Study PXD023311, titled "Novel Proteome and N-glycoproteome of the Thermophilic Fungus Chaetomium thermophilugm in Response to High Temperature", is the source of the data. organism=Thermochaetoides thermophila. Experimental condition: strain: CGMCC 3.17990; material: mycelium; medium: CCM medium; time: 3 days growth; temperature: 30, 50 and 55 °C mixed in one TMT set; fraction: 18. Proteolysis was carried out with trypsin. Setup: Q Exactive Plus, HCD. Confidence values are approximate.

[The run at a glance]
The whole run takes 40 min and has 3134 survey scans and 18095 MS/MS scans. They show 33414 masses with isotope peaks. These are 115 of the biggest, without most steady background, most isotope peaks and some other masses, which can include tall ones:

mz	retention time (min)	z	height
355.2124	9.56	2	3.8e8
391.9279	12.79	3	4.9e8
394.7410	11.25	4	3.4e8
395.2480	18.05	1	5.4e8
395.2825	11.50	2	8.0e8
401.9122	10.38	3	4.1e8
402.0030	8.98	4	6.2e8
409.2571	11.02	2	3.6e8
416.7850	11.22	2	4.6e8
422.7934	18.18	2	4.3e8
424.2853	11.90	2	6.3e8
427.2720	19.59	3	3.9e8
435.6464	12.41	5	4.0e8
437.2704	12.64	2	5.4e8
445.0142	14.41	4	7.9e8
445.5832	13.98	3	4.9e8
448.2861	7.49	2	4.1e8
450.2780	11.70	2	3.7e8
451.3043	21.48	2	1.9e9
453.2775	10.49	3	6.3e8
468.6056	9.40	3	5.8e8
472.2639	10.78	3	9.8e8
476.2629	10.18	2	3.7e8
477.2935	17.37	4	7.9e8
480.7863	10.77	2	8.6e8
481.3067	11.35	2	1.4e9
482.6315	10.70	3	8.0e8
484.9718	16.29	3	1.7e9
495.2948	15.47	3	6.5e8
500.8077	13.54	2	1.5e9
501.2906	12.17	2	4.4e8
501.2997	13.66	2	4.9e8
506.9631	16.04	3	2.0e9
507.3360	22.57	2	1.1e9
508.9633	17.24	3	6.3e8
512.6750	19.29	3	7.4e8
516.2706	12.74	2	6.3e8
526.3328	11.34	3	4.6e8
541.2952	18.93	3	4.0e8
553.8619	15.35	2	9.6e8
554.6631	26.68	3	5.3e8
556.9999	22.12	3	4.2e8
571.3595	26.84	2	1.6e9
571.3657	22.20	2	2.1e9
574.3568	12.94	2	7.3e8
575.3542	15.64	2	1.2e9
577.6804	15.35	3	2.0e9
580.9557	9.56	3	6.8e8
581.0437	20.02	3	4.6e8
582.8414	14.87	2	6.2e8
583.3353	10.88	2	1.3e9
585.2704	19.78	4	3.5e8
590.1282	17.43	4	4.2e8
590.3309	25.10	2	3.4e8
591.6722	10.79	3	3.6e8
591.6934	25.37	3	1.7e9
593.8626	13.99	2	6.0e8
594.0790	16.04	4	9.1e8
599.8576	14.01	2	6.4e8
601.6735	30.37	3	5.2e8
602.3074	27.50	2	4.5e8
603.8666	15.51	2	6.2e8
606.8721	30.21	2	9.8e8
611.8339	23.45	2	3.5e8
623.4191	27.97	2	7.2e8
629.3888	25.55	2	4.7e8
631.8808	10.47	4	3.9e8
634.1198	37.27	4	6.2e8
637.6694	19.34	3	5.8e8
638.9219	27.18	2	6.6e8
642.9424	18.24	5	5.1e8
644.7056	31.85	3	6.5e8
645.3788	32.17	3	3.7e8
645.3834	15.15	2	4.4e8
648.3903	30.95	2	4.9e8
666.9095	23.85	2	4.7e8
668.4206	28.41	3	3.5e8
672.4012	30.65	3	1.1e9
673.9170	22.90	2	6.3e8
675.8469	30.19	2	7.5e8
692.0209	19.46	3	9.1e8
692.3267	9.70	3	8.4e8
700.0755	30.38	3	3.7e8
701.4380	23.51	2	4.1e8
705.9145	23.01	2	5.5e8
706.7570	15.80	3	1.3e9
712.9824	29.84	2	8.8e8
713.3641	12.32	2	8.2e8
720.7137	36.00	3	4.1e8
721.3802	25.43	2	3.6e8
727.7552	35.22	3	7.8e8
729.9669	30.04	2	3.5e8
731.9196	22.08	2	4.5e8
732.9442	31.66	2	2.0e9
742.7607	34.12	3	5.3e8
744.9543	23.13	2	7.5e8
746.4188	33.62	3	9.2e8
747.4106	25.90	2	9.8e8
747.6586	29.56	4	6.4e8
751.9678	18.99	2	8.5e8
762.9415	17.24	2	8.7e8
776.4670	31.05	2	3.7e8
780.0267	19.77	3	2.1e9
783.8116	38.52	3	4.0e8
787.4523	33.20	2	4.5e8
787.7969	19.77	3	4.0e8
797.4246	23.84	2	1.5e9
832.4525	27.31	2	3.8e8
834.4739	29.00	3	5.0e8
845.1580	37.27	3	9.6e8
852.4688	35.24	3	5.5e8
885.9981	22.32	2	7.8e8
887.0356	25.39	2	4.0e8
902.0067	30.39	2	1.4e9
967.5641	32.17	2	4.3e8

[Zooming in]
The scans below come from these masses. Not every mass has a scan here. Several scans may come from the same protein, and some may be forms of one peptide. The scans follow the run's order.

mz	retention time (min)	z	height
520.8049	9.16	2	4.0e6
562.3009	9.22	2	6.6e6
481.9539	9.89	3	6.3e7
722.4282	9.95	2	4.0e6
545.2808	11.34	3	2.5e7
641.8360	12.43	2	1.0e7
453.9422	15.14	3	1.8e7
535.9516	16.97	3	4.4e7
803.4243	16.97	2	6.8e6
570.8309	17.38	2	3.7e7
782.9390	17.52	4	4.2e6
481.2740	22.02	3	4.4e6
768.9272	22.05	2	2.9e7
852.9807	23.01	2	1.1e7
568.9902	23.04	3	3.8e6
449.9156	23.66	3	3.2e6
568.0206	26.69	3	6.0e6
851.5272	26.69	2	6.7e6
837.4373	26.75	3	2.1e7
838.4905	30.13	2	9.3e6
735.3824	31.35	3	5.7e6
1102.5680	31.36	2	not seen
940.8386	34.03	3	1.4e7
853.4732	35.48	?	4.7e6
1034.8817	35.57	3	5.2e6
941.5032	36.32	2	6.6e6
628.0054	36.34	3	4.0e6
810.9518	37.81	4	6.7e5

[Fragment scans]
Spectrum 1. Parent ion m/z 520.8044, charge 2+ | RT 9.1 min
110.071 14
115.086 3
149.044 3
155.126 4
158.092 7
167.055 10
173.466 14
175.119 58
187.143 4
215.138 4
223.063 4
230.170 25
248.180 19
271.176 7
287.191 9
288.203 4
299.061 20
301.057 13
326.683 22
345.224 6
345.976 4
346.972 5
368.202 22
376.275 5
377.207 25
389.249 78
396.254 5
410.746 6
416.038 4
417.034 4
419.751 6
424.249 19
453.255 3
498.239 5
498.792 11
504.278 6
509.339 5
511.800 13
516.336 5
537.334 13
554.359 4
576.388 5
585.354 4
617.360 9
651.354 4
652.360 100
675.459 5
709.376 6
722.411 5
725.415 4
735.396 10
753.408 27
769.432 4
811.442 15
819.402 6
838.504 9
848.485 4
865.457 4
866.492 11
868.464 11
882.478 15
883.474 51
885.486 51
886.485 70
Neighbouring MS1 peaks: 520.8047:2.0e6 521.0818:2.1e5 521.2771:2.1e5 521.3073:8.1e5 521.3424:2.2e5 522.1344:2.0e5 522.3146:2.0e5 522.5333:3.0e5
Sequence: (tmt)-GHLDTIR
Estimated confidence: 99%
Peaks accounted for: 110.071: imm H; 158.092: y1-NH3; 175.119: y1; 187.143: int(TI-CO); 215.138: int(TI); 230.170: cleaved tag; 271.176: y2-NH3; 287.191: b1; 288.203: y2; 326.683: b4(2+); 368.202: b5-H2O(2+); 377.207: b5(2+); 389.249: y3; 396.254: a2; 424.249: b2; 504.278: y4; 509.339: a3; 511.800: prec-H2O(2+); 537.334: b3; 617.360: y5; 652.360: b4; 725.415: a5; 735.396: b5-H2O; 753.408: b5; 848.485: b6-H2O; 866.492: b6

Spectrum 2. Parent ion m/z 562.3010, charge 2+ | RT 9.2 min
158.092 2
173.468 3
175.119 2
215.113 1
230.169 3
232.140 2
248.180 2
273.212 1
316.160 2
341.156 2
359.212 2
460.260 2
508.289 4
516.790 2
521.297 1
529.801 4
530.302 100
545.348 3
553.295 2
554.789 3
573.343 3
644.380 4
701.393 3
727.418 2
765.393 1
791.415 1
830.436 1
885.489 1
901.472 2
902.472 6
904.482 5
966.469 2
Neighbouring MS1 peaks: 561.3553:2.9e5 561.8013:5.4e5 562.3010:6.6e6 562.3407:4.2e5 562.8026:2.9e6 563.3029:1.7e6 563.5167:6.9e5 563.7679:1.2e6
Sequence: (tmt)-ETIAM(ox)TGR
Estimated confidence: 99%
Peaks accounted for: 158.092: y1-NH3; 175.119: y1; 215.113: y2-NH3; 230.169: cleaved tag; 232.140: y2; 316.160: y3-NH3; 359.212: b1; 460.260: b2; 530.302: prec-CH4SO(2+); 545.348: a3; 553.295: prec-H2O(2+); 573.343: b3; 644.380: b4; 701.393: y7-CH4SO; 727.418: b5-CH4SO; 765.393: y7; 791.415: b5; 885.489: b7-CH4SO

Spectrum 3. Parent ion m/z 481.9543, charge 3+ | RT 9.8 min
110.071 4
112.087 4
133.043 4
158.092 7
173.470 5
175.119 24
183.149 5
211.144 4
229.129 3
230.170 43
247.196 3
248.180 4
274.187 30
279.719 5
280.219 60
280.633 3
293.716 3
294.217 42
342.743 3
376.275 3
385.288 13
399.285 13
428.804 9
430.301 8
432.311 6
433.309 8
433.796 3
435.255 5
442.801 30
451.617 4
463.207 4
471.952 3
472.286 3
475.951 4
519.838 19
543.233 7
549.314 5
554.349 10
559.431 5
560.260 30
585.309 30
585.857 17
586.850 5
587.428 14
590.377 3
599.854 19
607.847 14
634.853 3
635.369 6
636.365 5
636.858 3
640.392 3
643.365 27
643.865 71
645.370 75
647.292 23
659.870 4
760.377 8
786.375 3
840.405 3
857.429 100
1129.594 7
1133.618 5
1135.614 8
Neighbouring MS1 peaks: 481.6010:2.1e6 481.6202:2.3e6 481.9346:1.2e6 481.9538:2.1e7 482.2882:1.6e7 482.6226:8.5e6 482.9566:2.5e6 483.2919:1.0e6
Sequence: (tmt)-K(tmt)PLSPGC(cam)AR
Estimated confidence: 99%
Peaks accounted for: 112.087: imm R-NH3; 133.043: imm C(cam); 158.092: y1-NH3; 175.119: y1; 183.149: int(PL-CO); 211.144: int(PL); 229.129: y2-NH3; 230.170: cleaved tag; 280.633: y5(2+); 294.217: b1(2+); 342.743: b2(2+); 399.285: b3(2+); 433.796: b4-H2O(2+); 442.801: b4(2+); 463.207: y4; 475.951: prec-H2O(3+); 519.838: b6(2+); 543.233: y5-NH3; 559.431: a1; 560.260: y5; 587.428: b1; 599.854: b7(2+); 635.369: b8(2+); 647.292: y6; 760.377: y7; 840.405: y8-NH3; 857.429: y8

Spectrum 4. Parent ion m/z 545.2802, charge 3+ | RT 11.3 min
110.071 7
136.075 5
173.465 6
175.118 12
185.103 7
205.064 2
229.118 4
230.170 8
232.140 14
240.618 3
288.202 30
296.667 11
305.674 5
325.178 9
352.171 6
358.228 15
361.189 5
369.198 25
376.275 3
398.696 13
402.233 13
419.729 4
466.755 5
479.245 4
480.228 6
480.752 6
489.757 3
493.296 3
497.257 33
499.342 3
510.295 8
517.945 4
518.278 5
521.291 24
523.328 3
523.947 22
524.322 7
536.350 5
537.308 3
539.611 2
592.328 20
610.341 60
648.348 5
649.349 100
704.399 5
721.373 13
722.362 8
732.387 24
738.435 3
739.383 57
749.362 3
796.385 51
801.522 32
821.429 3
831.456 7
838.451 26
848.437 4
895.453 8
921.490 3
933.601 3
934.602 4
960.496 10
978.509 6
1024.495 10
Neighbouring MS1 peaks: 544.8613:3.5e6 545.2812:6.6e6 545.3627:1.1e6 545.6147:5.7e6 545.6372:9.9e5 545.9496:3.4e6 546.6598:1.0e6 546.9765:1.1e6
Sequence: (tmt)-QYAGM(ox)VELQHGR
Estimated confidence: 99%
Peaks accounted for: 110.071: imm H; 136.075: imm Y; 175.118: y1; 185.103: y3(2+); 205.064: int(GM(ox)); 229.118: int(VE); 230.170: cleaved tag; 232.140: y2; 240.618: y4-NH3(2+); 305.674: y5(2+); 352.171: y3-NH3; 358.228: b1; 361.189: y6-H2O(2+); 369.198: y3; 419.729: y7(2+); 479.245: y4-H2O; 480.228: y4-NH3; 493.296: a2; 497.257: y4; 521.291: b2; 523.947: prec-CH4SO(3+); 539.611: prec-NH3(3+); 592.328: b3; 610.341: y5; 649.349: b4; 721.373: y6-H2O; 722.362: y6-NH3; 732.387: b5-CH4SO; 739.383: y6; 796.385: b5; 821.429: y7-NH3; 831.456: b6-CH4SO; 838.451: y7; 895.453: b6; 921.490: y8-CH4SO; 960.496: b7-CH4SO; 978.509: y9-CH4SO; 1024.495: b7

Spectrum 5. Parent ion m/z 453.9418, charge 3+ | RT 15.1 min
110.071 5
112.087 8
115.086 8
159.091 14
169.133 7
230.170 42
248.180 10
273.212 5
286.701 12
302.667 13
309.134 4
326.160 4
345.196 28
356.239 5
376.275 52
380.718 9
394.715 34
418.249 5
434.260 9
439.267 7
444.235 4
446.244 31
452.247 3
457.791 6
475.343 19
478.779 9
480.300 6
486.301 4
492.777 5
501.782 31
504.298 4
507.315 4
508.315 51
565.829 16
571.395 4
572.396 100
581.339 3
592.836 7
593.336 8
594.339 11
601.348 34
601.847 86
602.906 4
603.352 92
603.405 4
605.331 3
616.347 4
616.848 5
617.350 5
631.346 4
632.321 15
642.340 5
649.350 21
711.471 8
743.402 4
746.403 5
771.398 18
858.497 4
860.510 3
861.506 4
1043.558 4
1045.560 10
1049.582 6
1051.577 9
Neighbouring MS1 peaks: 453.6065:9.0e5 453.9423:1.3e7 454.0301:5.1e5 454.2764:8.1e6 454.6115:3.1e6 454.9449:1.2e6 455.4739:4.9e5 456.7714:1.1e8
Sequence: (tmt)-DTWRPVK(tmt)
Estimated confidence: 99%
Peaks accounted for: 112.087: imm R-NH3; 159.091: imm W; 230.170: cleaved tag; 286.701: y3(2+); 345.196: b1; 356.239: y4-NH3(2+); 376.275: y1; 394.715: b4(2+); 418.249: a2; 444.235: int(TWR); 446.244: b2; 457.791: y5(2+); 475.343: y2; 492.777: b6(2+); 508.315: y6(2+); 572.396: y3; 632.321: b3; 711.471: y4-NH3; 771.398: b4-NH3

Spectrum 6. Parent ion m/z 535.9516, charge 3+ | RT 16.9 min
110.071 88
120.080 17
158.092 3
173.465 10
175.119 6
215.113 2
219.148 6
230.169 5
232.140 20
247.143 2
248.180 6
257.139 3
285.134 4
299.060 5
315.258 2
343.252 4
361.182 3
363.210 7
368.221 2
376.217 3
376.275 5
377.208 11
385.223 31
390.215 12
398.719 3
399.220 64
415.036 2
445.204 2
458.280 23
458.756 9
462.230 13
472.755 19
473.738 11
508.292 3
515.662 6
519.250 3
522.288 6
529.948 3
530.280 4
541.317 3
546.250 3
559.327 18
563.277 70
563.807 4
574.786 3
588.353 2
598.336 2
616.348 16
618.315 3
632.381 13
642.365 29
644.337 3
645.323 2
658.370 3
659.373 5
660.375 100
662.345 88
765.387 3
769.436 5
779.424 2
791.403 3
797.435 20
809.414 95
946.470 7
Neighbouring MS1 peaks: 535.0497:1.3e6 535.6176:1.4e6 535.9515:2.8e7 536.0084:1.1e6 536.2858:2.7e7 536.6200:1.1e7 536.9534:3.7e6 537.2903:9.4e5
Sequence: (tmt)-IDTTHFVTTEGR
Estimated confidence: 99%
Peaks accounted for: 110.071: imm H; 120.080: imm F; 158.092: y1-NH3; 175.119: y1; 215.113: y2-NH3; 219.148: int(FV-CO); 230.169: cleaved tag; 232.140: y2; 247.143: int(FV); 257.139: int(HF-CO); 285.134: int(HF); 315.258: a1; 343.252: b1; 361.182: y3; 390.215: b5-H2O(2+); 399.220: b5(2+); 445.204: y4-NH3; 458.280: b2; 462.230: y4; 472.755: b6(2+); 473.738: y8(2+); 522.288: b7(2+); 529.948: prec-H2O(3+); 530.280: prec-NH3(3+); 541.317: b3-H2O; 546.250: y5-NH3; 559.327: b3; 563.277: y5; 563.807: b8-H2O(2+); 574.786: y10(2+); 632.381: a4; 642.365: b4-H2O; 644.337: y6-H2O; 645.323: y6-NH3; 660.375: b4; 662.345: y6; 769.436: a5; 779.424: b5-H2O; 791.403: y7-H2O; 797.435: b5; 809.414: y7; 946.470: y8

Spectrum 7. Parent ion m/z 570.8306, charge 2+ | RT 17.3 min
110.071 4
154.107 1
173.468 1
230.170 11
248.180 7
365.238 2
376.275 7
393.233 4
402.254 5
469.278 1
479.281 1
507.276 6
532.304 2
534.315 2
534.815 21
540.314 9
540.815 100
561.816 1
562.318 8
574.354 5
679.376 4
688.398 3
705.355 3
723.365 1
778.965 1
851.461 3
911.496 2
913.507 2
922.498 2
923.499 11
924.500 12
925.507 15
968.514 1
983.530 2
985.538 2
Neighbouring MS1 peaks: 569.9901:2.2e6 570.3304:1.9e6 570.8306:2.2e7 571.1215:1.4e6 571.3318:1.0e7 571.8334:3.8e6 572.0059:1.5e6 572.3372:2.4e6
Sequence: no reliable match

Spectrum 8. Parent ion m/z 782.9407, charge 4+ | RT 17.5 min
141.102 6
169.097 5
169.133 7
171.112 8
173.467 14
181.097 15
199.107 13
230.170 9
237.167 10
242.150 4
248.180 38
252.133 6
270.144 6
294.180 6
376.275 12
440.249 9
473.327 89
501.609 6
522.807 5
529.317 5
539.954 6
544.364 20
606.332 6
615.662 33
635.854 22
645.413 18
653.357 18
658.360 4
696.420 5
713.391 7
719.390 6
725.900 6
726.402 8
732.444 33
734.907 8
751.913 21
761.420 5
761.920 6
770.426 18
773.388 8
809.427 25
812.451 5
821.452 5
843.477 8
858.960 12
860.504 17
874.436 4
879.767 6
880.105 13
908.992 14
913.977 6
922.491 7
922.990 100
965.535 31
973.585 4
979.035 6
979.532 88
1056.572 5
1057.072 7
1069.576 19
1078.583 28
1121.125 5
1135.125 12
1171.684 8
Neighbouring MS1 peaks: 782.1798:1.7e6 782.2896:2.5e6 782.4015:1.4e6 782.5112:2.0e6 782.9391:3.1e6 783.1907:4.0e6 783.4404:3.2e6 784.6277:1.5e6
Sequence: (tmt)-K(tmt)EETRPSTN(deam)DVQIPTIQSTAPK(tmt)
Estimated confidence: 90%
Peaks accounted for: 141.102: int(AP-CO); 169.097: int(AP); 171.112: int(PT-CO); 181.097: int(PT-H2O); 199.107: int(PT); 230.170: cleaved tag; 237.167: y2(2+); 242.150: int(QI); 252.133: int(TAP-H2O); 270.144: int(TAP); 376.275: y1; 440.249: int(QIPT); 473.327: y2; 501.609: b9(3+); 539.954: b10(3+); 544.364: y3; 615.662: b12(3+); 645.413: y4; 653.357: b13(3+); 719.390: b15(3+); 732.444: y5; 751.913: b9(2+); 809.427: b10(2+); 843.477: y6-NH3; 858.960: b11(2+); 860.504: y6; 913.977: b12-H2O(2+); 922.990: b12(2+); 973.585: y7; 979.532: b13(2+); 1069.576: b15-H2O(2+); 1078.583: b15(2+); 1135.125: b16(2+); 1171.684: y9

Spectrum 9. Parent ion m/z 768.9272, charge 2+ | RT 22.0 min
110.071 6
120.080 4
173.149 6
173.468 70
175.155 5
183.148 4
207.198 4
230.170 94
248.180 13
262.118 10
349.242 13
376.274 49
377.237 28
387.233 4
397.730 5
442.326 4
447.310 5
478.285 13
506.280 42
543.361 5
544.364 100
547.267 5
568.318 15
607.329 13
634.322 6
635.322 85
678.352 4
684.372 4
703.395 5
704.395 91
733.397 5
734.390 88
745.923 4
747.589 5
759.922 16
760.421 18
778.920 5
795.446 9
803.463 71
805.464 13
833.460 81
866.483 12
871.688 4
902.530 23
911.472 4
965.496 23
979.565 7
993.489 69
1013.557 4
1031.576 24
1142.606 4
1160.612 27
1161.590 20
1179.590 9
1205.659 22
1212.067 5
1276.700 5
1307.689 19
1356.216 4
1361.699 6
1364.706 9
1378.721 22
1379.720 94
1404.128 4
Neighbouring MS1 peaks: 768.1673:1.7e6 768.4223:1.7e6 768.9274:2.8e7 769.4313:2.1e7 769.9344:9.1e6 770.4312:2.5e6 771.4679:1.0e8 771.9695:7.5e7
Sequence: (tmt)-FEEVVC(cam)PAK(tmt)
Estimated confidence: 99%
Peaks accounted for: 120.080: imm F; 230.170: cleaved tag; 349.242: a1; 376.274: y1; 377.237: b1; 447.310: y2; 478.285: a2; 506.280: b2; 544.364: y3; 607.329: a3; 635.322: b3; 704.395: y4; 734.390: b4; 759.922: prec-H2O(2+); 760.421: prec-H2O(2+)+i; 803.463: y5; 805.464: a5; 833.460: b5; 902.530: y6; 965.496: a6; 993.489: b6; 1013.557: y7-H2O; 1031.576: y7; 1142.606: y8-H2O; 1160.612: y8

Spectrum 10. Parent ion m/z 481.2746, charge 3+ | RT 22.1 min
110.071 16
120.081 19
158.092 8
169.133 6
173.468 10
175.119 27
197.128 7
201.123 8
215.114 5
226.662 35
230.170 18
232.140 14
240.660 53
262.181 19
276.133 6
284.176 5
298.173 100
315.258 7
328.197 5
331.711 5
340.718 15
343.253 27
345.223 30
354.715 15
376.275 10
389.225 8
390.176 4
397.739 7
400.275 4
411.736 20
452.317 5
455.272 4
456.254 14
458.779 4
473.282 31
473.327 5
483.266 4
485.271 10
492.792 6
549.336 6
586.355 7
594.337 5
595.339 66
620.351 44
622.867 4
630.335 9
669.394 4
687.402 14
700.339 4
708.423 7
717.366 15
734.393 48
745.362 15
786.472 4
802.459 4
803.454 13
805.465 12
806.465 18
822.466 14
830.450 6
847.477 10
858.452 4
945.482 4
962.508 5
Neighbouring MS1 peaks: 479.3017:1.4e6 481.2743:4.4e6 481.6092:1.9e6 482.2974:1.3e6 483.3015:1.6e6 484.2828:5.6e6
Sequence: (tmt)-LHDLNFQIGR
Estimated confidence: 99%
Peaks accounted for: 110.071: imm H; 120.081: imm F; 158.092: y1-NH3; 175.119: y1; 215.114: y2-NH3; 230.170: cleaved tag; 232.140: y2; 240.660: b2(2+); 276.133: int(FQ); 298.173: b3(2+); 315.258: a1; 328.197: y3-NH3; 343.253: b1; 345.223: y3; 354.715: b4(2+); 390.176: int(NFQ); 411.736: b5(2+); 452.317: a2; 455.272: y4-H2O; 456.254: y4-NH3; 473.282: y4; 485.271: b6(2+); 595.339: b3; 620.351: y5; 708.423: b4; 717.366: y6-NH3; 734.393: y6; 822.466: b5; 830.450: y7-NH3; 847.477: y7; 945.482: y8-NH3; 962.508: y8

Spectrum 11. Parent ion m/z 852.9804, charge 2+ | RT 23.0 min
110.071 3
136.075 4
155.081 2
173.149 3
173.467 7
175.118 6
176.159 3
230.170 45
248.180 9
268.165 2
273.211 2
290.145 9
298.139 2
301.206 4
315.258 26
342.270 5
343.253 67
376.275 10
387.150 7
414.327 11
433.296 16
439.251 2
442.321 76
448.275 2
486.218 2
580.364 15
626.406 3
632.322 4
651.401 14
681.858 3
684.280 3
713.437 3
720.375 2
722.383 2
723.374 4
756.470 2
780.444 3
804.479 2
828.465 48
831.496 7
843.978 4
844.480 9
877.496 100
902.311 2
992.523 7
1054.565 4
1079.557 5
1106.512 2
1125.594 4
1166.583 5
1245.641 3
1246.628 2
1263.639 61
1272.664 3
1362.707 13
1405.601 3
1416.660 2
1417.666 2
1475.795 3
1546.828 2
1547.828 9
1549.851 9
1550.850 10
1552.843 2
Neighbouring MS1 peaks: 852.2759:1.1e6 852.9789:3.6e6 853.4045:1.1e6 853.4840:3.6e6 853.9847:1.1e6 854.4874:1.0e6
Sequence: (tmt)-IVPSSDPEAFGK(tmt)
Estimated confidence: 99%
Peaks accounted for: 230.170: cleaved tag; 298.139: int(PEA); 315.258: a1; 343.253: b1; 376.275: y1; 387.150: int(PSSD); 414.327: a2; 433.296: y2; 439.251: y6(2+); 442.321: b2; 580.364: y3; 626.406: b4; 632.322: y10(2+); 651.401: y4; 681.858: y11(2+); 713.437: b5; 780.444: y5; 828.465: b6; 843.978: prec-H2O(2+); 877.496: y6; 992.523: y7; 1054.565: b8; 1079.557: y8; 1125.594: b9; 1166.583: y9; 1263.639: y10; 1272.664: b10; 1362.707: y11

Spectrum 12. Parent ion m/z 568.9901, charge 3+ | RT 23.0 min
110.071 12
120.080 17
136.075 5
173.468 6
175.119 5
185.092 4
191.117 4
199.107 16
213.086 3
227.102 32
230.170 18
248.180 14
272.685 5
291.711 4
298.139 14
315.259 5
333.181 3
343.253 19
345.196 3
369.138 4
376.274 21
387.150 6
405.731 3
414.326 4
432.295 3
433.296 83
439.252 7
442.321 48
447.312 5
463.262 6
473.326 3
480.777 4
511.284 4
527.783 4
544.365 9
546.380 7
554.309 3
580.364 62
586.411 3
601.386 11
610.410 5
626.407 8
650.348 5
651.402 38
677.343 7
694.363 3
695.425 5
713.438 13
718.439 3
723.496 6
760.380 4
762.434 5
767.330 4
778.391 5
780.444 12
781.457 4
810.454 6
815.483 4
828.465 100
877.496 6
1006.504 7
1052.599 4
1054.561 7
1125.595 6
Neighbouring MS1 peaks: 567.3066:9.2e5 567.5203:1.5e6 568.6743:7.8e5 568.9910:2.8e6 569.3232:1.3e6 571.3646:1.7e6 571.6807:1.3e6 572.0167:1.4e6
The same neutral mass as scan 11, in a different charge state and at about the same time. Recurring here: scan 11's b9, y1, y2, y3, y4, y5, y6 and y6(2+).
Sequence: (tmt)-IVPSSDPEAFGK(tmt)
Estimated confidence: 99%
Peaks accounted for: 120.080: imm F; 185.092: int(PS); 199.107: int(PE-CO); 213.086: int(DP); 227.102: int(PE); 230.170: cleaved tag; 298.139: int(PEA); 315.259: a1; 343.253: b1; 376.274: y1; 387.150: int(PSSD); 414.326: a2; 433.296: y2; 439.252: y6(2+); 442.321: b2; 580.364: y3; 626.407: b4; 651.402: y4; 695.425: b5-H2O; 713.438: b5; 762.434: y5-H2O; 780.444: y5; 810.454: b6-H2O; 828.465: b6; 877.496: y6; 1054.561: b8; 1125.595: b9

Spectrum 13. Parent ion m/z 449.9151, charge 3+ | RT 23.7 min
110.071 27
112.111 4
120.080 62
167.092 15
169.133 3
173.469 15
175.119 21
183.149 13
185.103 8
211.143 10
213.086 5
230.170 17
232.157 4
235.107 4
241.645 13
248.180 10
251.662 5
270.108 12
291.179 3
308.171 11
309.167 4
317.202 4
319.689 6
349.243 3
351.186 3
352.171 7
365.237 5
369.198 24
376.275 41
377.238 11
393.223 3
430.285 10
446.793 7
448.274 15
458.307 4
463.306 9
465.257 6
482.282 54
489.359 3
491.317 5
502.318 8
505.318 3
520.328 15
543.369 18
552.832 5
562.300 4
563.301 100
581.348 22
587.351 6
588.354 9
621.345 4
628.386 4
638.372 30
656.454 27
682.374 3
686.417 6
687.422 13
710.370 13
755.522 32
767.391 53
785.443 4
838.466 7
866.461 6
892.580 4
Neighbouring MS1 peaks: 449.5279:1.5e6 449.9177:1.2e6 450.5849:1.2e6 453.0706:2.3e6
Sequence: (tmt)-FADFGVLH(cam)R
Estimated confidence: 90%
Peaks accounted for: 110.071: imm H; 120.080: imm F; 175.119: y1; 185.103: y2(2+); 230.170: cleaved tag; 241.645: y3(2+); 291.179: y4(2+); 308.171: int(LH(cam)); 319.689: y5(2+); 349.243: a1; 351.186: y2-H2O; 352.171: y2-NH3; 369.198: y2; 377.238: b1; 393.223: y6(2+); 448.274: b2; 465.257: y3-NH3; 482.282: y3; 563.301: b3; 581.348: y4; 621.345: y5-NH3; 638.372: y5; 682.374: a4; 710.370: b4; 767.391: b5; 785.443: y6; 838.466: a6; 866.461: b6

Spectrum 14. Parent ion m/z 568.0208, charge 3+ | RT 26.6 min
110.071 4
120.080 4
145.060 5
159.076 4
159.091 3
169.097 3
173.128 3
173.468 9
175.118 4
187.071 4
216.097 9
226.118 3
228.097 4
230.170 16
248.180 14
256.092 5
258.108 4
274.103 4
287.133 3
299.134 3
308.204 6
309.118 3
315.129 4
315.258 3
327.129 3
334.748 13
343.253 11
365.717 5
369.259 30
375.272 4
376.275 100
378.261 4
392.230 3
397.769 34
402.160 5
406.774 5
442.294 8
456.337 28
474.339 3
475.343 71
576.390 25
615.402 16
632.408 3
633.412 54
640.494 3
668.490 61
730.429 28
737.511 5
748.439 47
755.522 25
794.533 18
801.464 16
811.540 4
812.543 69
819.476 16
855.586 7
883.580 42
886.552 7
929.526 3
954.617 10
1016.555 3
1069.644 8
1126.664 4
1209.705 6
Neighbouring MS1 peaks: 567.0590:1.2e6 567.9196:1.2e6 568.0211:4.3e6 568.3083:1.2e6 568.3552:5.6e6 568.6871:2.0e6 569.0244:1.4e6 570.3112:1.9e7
Sequence: (tmt)-ILLVSGAADGTVK(tmt)
Estimated confidence: 99%
Peaks accounted for: 145.060: int(SG); 159.076: int(GT); 187.071: int(AD); 216.097: int(SGA); 230.170: cleaved tag; 256.092: int(DGT-H2O); 258.108: int(AAD); 274.103: int(DGT); 287.133: int(SGAA); 308.204: y4-H2O(2+); 315.129: int(GAAD); 315.258: a1; 343.253: b1; 365.717: y5-H2O(2+); 376.275: y1; 456.337: b2; 475.343: y2; 576.390: y3; 615.402: y4-H2O; 633.412: y4; 640.494: a4; 668.490: b4; 730.429: y5-H2O; 737.511: b5-H2O; 748.439: y5; 755.522: b5; 794.533: b6-H2O; 801.464: y6-H2O; 812.543: b6; 819.476: y6; 855.586: a7; 883.580: b7; 929.526: y8-H2O; 954.617: b8; 1016.555: y9-H2O; 1069.644: b9; 1126.664: b10; 1209.705: b11-H2O

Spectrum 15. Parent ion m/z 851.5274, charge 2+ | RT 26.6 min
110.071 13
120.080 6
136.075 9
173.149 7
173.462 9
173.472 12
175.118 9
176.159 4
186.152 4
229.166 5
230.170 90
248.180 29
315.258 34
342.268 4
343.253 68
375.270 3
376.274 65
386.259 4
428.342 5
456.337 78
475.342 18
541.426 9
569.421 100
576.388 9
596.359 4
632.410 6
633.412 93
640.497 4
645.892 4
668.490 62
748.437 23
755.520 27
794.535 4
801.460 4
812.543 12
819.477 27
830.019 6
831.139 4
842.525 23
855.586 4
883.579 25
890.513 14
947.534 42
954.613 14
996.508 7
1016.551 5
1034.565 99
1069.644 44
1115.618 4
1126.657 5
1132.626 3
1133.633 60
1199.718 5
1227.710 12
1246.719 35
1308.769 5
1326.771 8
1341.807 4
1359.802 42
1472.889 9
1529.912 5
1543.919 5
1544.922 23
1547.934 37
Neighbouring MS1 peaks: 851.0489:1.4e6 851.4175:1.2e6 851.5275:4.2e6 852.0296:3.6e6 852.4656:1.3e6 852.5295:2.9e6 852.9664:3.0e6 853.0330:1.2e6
The same neutral mass as scan 14, in a different charge state and at about the same time. Recurring here: scan 14's b9, b10, y1, y2, y3, y4, y5 and y6.
Sequence: (tmt)-ILLVSGAADGTVK(tmt)
Estimated confidence: 99%
Peaks accounted for: 230.170: cleaved tag; 315.258: a1; 343.253: b1; 376.274: y1; 428.342: a2; 456.337: b2; 475.342: y2; 541.426: a3; 569.421: b3; 576.388: y3; 633.412: y4; 640.497: a4; 668.490: b4; 748.437: y5; 755.520: b5; 794.535: b6-H2O; 801.460: y6-H2O; 812.543: b6; 819.477: y6; 842.525: prec-H2O(2+); 855.586: a7; 883.579: b7; 890.513: y7; 947.534: y8; 954.613: b8; 1016.551: y9-H2O; 1034.565: y9; 1069.644: b9; 1115.618: y10-H2O; 1126.657: b10; 1133.633: y10; 1199.718: a11; 1227.710: b11; 1246.719: y11; 1308.769: b12-H2O; 1326.771: b12; 1359.802: y12

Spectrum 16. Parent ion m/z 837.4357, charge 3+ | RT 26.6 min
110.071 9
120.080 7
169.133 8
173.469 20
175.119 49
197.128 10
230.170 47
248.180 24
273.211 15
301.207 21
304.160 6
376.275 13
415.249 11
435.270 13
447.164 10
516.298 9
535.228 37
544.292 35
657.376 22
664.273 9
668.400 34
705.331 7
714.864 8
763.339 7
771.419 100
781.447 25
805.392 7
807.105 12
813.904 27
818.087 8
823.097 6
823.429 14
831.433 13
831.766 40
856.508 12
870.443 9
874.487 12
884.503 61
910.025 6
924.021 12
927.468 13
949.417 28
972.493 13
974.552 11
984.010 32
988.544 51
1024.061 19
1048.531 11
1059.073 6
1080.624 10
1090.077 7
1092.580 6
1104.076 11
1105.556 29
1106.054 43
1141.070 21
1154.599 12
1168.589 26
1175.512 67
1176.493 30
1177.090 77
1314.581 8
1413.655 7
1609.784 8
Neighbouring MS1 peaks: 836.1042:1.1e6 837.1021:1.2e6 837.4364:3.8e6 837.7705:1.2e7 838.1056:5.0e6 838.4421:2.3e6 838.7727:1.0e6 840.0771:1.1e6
Sequence: (tmt)-ANELNIPVVRPEWVEAC(cam)ER
Estimated confidence: 99%
Peaks accounted for: 169.133: int(PV-CO); 175.119: y1; 197.128: int(PV); 230.170: cleaved tag; 273.211: a1; 301.207: b1; 304.160: y2; 415.249: b2; 447.164: y3-NH3; 516.298: a3; 535.228: y4; 544.292: b3; 657.376: b4; 664.273: y5; 668.400: b10(2+); 763.339: y6; 771.419: b5; 781.447: b12(2+); 805.392: y13-NH3(2+); 813.904: y13(2+); 831.433: prec-H2O(3+); 831.766: prec-NH3(3+); 856.508: a6; 870.443: y14(2+); 874.487: b13(2+); 884.503: b6; 924.021: b14(2+); 927.468: y15(2+); 949.417: y7; 984.010: y16(2+); 988.544: b15(2+); 1024.061: b16(2+); 1048.531: y17(2+); 1080.624: b8; 1104.076: b17(2+); 1105.556: y18(2+); 1106.054: y18(2+)+i; 1168.589: b18(2+); 1175.512: y9; 1314.581: y10-NH3; 1413.655: y11-NH3; 1609.784: y13-NH3

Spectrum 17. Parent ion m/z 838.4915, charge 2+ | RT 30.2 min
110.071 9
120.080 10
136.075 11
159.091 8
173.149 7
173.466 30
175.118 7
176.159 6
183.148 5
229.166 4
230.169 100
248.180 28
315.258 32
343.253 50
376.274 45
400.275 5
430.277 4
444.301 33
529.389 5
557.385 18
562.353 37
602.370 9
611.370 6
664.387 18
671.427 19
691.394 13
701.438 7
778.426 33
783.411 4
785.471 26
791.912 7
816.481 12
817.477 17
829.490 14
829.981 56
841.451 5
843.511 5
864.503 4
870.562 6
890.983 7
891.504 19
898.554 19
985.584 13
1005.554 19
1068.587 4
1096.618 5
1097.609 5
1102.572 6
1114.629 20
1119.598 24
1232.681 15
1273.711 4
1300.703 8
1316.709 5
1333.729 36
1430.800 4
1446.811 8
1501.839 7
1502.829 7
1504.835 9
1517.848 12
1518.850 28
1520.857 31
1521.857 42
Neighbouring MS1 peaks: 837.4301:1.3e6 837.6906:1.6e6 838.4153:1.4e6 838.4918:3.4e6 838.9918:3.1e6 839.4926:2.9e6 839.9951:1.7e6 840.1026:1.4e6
Sequence: (tmt)-ITLNNLSEWK(tmt)
Estimated confidence: 99%
Peaks accounted for: 159.091: imm W; 230.169: cleaved tag; 315.258: a1; 343.253: b1; 376.274: y1; 444.301: b2; 529.389: a3; 557.385: b3; 562.353: y2; 671.427: b4; 691.394: y3; 778.426: y4; 785.471: b5; 829.490: prec-H2O(2+); 829.981: prec-NH3(2+); 870.562: a6; 891.504: y5; 898.554: b6; 985.584: b7; 1005.554: y6; 1096.618: b8-H2O; 1097.609: b8-NH3; 1102.572: y7-NH3; 1114.629: b8; 1119.598: y7; 1232.681: y8; 1300.703: b9; 1316.709: y9-NH3; 1333.729: y9
Likely also present: (tmt)-TTGIVLDSGDGVTHVVPIYEGFSLPHAIAR, 4+, precursor 838.45. Ions: 175.118: y1; 430.277: y4; 602.370: b4; 664.387: y6; 701.438: b5; 864.503: y8; 1068.587: y10

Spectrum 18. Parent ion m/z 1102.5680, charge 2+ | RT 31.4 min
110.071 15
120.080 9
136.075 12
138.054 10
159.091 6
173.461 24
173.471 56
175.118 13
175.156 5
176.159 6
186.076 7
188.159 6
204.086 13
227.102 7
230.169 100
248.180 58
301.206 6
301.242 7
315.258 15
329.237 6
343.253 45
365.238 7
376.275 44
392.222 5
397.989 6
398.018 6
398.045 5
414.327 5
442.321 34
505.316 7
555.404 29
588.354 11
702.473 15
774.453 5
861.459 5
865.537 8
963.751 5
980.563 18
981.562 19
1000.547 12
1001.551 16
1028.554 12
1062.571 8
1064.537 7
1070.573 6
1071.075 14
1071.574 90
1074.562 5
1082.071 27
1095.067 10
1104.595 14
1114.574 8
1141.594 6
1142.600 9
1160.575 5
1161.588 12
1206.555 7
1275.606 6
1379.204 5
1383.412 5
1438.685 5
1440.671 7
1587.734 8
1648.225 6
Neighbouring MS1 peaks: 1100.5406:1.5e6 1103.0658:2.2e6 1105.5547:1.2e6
Sequence: (tmt)-LVLFYDC(cam)PESVM(ox)EK(tmt)
Estimated confidence: 99%
Peaks accounted for: 120.080: imm F; 136.075: imm Y; 230.169: cleaved tag; 315.258: a1; 343.253: b1; 376.275: y1; 414.327: a2; 442.321: b2; 505.316: y2; 555.404: b3; 588.354: y3-CH4SO; 702.473: b4; 774.453: y5-CH4SO; 865.537: b5; 980.563: b6; 981.562: b6+i; 1000.547: y7-CH4SO; 1064.537: y7; 1070.573: prec-CH4SO(2+); 1071.075: prec-CH4SO(2+)+i; 1160.575: y8-CH4SO; 1206.555: y8-H2O; 1275.606: y9-CH4SO

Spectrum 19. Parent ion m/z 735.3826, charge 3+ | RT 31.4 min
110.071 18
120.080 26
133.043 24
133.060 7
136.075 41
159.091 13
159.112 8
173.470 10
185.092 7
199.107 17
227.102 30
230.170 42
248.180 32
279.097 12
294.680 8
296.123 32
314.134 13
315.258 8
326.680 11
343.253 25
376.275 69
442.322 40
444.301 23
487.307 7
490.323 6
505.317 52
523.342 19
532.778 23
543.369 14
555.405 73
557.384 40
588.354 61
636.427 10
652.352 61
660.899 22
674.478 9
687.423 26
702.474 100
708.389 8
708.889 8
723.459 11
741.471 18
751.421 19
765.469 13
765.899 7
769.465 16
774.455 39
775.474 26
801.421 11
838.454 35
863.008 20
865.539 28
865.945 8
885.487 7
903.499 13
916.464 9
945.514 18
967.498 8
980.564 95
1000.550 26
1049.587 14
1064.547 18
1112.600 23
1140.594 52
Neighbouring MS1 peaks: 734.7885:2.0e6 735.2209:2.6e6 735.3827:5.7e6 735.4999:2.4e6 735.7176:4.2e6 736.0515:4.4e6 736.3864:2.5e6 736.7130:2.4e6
The same neutral mass as scan 18, at another charge and at about the same time. Shared peaks include scan 18's b2, b3, b4, b5, b6, y1, y2 and y7.
Sequence: (tmt)-LVLFYDC(cam)PESVM(ox)EK(tmt)
Estimated confidence: 99%
Peaks accounted for: 120.080: imm F; 133.043: imm C(cam); 136.075: imm Y; 199.107: int(PE-CO); 227.102: int(PE); 230.170: cleaved tag; 279.097: int(YD); 294.680: y3-CH4SO(2+); 296.123: int(PES-H2O); 314.134: int(PES); 315.258: a1; 326.680: y3(2+); 343.253: b1; 376.275: y1; 442.322: b2; 487.307: y2-H2O; 505.317: y2; 532.778: y7(2+); 555.405: b3; 588.354: y3-CH4SO; 652.352: y3; 674.478: a4; 687.423: y4-CH4SO; 702.474: b4; 751.421: y4; 774.455: y5-CH4SO; 838.454: y5; 865.539: b5; 903.499: y6-CH4SO; 967.498: y6; 980.564: b6; 1000.550: y7-CH4SO; 1064.547: y7; 1112.600: a7; 1140.594: b7

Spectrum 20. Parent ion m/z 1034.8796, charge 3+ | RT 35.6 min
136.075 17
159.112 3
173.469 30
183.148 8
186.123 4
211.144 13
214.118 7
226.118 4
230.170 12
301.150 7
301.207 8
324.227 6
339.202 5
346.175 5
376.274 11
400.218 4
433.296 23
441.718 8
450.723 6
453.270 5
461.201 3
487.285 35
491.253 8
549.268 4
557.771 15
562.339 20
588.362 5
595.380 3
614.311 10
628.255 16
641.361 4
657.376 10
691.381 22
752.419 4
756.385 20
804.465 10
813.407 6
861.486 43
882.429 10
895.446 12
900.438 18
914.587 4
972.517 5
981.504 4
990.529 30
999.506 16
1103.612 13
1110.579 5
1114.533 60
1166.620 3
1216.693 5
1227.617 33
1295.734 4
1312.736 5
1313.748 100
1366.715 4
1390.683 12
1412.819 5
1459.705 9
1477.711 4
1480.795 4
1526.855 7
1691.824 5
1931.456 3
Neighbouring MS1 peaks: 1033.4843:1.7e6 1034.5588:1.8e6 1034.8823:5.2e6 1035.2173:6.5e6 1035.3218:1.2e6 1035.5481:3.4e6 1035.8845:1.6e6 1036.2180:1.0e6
Sequence: (tmt)-AWPGDGSVDLYSVNVPLLEGLEEGK(tmt)
Estimated confidence: 99%
Peaks accounted for: 136.075: imm Y; 183.148: int(PL-CO); 186.123: int(VN-CO); 211.144: int(PL); 214.118: int(VN); 230.170: cleaved tag; 301.150: int(SVN); 301.207: b1; 324.227: int(PLL); 376.274: y1; 400.218: int(SVNV); 433.296: y2; 453.270: int(PLLE); 487.285: b2; 562.339: y3; 641.361: b4; 657.376: y10(2+); 691.381: y4; 756.385: b5; 804.465: y5; 813.407: b6; 861.486: y6; 882.429: b7-H2O; 900.438: b7; 972.517: y7-H2O; 981.504: b8-H2O; 990.529: y7; 999.506: b8; 1103.612: y8; 1114.533: b9; 1216.693: y9; 1227.617: b10; 1295.734: y10-H2O; 1313.748: y10; 1390.683: b11; 1412.819: y11; 1459.705: b12-H2O; 1477.711: b12; 1526.855: y12

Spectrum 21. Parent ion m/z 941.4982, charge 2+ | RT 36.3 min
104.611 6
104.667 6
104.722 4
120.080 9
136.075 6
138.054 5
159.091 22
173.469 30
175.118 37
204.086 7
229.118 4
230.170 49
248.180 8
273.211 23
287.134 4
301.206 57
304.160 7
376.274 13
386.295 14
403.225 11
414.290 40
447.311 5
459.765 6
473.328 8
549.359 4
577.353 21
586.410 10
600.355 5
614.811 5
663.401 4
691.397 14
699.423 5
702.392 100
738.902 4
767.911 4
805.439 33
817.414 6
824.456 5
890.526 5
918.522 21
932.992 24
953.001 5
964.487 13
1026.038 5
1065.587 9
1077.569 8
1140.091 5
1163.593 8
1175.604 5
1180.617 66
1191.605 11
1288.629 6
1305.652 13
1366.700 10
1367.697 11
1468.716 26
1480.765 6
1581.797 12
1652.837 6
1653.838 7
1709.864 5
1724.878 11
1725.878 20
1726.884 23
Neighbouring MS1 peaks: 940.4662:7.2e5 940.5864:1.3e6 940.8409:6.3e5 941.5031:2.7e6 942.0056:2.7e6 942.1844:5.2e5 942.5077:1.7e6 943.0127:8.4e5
Sequence: (tmt)-AIYNNLFDWIVER
Estimated confidence: 90%
Peaks accounted for: 120.080: imm F; 136.075: imm Y; 159.091: imm W; 175.118: y1; 229.118: int(VE); 230.170: cleaved tag; 273.211: a1; 287.134: y2-NH3; 301.206: b1; 304.160: y2; 386.295: a2; 403.225: y3; 414.290: b2; 549.359: a3; 577.353: b3; 663.401: a4; 691.397: b4; 702.392: y5; 805.439: b5; 817.414: y6; 890.526: a6; 918.522: b6; 932.992: prec-NH3(2+); 964.487: y7; 1065.587: b7; 1077.569: y8; 1163.593: b8-NH3; 1180.617: b8; 1191.605: y9; 1288.629: y10-NH3; 1305.652: y10; 1366.700: b9; 1367.697: b9+i; 1468.716: y11; 1581.797: y12

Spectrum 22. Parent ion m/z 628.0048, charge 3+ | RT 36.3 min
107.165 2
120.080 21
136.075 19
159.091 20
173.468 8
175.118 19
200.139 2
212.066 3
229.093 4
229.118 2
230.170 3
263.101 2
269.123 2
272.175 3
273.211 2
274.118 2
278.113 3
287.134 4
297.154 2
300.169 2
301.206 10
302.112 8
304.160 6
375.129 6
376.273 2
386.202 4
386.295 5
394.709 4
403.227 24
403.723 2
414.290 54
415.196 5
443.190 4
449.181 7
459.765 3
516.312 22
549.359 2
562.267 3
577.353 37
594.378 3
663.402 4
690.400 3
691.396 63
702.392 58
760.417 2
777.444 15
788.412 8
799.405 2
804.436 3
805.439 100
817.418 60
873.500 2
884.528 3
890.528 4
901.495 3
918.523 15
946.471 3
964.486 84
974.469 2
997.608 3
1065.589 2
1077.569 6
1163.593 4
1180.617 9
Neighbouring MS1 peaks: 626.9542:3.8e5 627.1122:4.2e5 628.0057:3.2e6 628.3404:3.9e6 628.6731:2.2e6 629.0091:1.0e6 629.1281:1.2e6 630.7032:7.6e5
Same neutral mass as scan 21, at another charge and at about the same time. Recurring here: scan 21's b8, y1, y2, y3, y5, y6, y7 and y8.
Sequence: (tmt)-AIYNNLFDWIVER
Estimated confidence: 99%
Peaks accounted for: 120.080: imm F; 136.075: imm Y; 159.091: imm W; 175.118: y1; 229.093: int(NN); 229.118: int(VE); 230.170: cleaved tag; 263.101: int(FD); 272.175: int(WI-CO); 273.211: a1; 274.118: int(DW-CO); 278.113: int(YN); 287.134: y2-NH3; 300.169: int(WI); 301.206: b1; 302.112: int(DW); 304.160: y2; 386.202: y3-NH3; 386.295: a2; 403.227: y3; 414.290: b2; 415.196: int(DWI); 449.181: int(FDW); 516.312: y4; 549.359: a3; 562.267: int(LFDW); 577.353: b3; 663.402: a4; 691.396: b4; 702.392: y5; 777.444: a5; 788.412: b5-NH3; 799.405: y6-H2O; 805.439: b5; 817.418: y6; 890.528: a6; 901.495: b6-NH3; 918.523: b6; 946.471: y7-H2O; 964.486: y7; 1065.589: b7; 1077.569: y8; 1163.593: b8-NH3; 1180.617: b8

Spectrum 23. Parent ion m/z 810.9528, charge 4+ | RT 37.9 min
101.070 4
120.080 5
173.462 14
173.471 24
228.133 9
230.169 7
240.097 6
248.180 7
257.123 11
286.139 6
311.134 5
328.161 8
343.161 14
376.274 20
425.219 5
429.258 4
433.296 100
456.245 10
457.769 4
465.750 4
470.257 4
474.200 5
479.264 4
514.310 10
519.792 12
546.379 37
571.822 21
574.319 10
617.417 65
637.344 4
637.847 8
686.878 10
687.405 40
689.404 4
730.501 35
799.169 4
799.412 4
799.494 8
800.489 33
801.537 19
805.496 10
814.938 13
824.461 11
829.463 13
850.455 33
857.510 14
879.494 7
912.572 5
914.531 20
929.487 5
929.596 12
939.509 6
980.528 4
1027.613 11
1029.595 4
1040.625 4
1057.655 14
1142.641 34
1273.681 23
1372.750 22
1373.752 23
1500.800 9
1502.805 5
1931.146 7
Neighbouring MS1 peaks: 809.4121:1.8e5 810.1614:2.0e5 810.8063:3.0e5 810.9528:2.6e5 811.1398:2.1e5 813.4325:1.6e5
Sequence: (tmt)-NIADAAATVVDTLVPN(deam)GFLVSTLSHAGK(tmt)
Estimated confidence: 25%
Peaks accounted for: 120.080: imm F; 230.169: cleaved tag; 376.274: y1; 433.296: y2; 829.463: y14(2+); 939.509: b8-H2O; 1029.595: y8; 1142.641: y20(2+)

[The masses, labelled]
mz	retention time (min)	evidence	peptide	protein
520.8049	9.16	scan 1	(tmt)-GHLDTIR	Striatin N-terminal domain-containing protein (G0RYQ9)
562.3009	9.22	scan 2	(tmt)-ETIAM(ox)TGR	Uridylate kinase (G0SBP9)
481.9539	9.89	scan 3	(tmt)-K(tmt)PLSPGC(cam)AR	threonine--tRNA ligase (G0SB41)
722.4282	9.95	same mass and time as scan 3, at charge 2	(tmt)-K(tmt)PLSPGC(cam)AR	threonine--tRNA ligase (G0SB41)
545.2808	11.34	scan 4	(tmt)-QYAGM(ox)VELQHGR	NmrA-like domain-containing protein (G0SFV9)
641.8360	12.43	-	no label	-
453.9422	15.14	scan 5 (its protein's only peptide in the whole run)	(tmt)-DTWRPVK(tmt)	Uncharacterized protein (G0S3Y5) (rests on one peptide)
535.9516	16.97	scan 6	(tmt)-IDTTHFVTTEGR	Chitin biosynthesis protein (G0S177)
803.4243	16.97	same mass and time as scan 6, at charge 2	(tmt)-IDTTHFVTTEGR	Chitin biosynthesis protein (G0S177)
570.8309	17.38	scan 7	no label	-
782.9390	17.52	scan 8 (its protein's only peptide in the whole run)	(tmt)-K(tmt)EETRPSTN(deam)DVQIPTIQSTAPK(tmt)	Uncharacterized protein (G0S574) (rests on one peptide)
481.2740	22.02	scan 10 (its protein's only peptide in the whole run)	(tmt)-LHDLNFQIGR	ATP-binding cassette transporter protein YOR1-like protein (G0SE28) (rests on one peptide)
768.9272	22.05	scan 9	(tmt)-FEEVVC(cam)PAK(tmt)	Uridylate kinase (G0SBP9)
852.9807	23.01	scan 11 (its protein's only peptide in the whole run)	(tmt)-IVPSSDPEAFGK(tmt)	glycerol kinase (G0SAG9) (rests on one peptide)
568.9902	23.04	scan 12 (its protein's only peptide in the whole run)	(tmt)-IVPSSDPEAFGK(tmt)	glycerol kinase (G0SAG9) (rests on one peptide)
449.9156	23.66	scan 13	(tmt)-FADFGVLH(cam)R	threonine--tRNA ligase (G0SB41)
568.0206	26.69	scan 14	(tmt)-ILLVSGAADGTVK(tmt)	Striatin N-terminal domain-containing protein (G0RYQ9)
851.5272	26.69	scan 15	(tmt)-ILLVSGAADGTVK(tmt)	Striatin N-terminal domain-containing protein (G0RYQ9)
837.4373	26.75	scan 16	(tmt)-ANELNIPVVRPEWVEAC(cam)ER	Chitin biosynthesis protein (G0S177)
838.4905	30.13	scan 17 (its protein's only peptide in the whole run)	(tmt)-ITLNNLSEWK(tmt)	Putative cleft lip and palate protein (G0S7I2) (rests on one peptide)
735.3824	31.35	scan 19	(tmt)-LVLFYDC(cam)PESVM(ox)EK(tmt)	Uridylate kinase (G0SBP9)
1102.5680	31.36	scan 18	(tmt)-LVLFYDC(cam)PESVM(ox)EK(tmt)	Uridylate kinase (G0SBP9)
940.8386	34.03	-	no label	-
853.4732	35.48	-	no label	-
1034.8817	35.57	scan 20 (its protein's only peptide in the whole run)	(tmt)-AWPGDGSVDLYSVNVPLLEGLEEGK(tmt)	Tubulin-tyrosine ligase-like protein (G0SAN5) (rests on one peptide)
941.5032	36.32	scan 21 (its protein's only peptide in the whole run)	(tmt)-AIYNNLFDWIVER	Myosin-1 (G0SCX1) (rests on one peptide)
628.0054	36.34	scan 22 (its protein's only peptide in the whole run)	(tmt)-AIYNNLFDWIVER	Myosin-1 (G0SCX1) (rests on one peptide)
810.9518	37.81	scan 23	(tmt)-NIADAAATVVDTLVPN(deam)GFLVSTLSHAGK(tmt) (only a guess)	NmrA-like domain-containing protein (G0SFV9), if the peptide is right

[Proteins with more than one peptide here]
- Scans 1, 14 and 15: 2 peptides of Striatin N-terminal domain-containing protein (CTHT_0007560, G0RYQ9, Chaetomium thermophilum). These scans cover residues 415-421 and 560-572 of its 835 residues.
- Scans 2, 9, 18 and 19: 3 peptides of Uridylate kinase (CTHT_0054350, G0SBP9, Chaetomium thermophilum). These scans cover residues 234-241 and 259-281 of its 352 residues.
- Scans 3 and 13: 2 peptides of threonine--tRNA ligase (CTHT_0048800, G0SB41, Chaetomium thermophilum). These scans cover residues 426-434 and 625-633 of its 788 residues.
- Scans 6 and 16: 2 peptides of Chitin biosynthesis protein (CTHT_0012620, G0S177, Chaetomium thermophilum). These scans cover residues 204-215 and 222-240 of its 399 residues.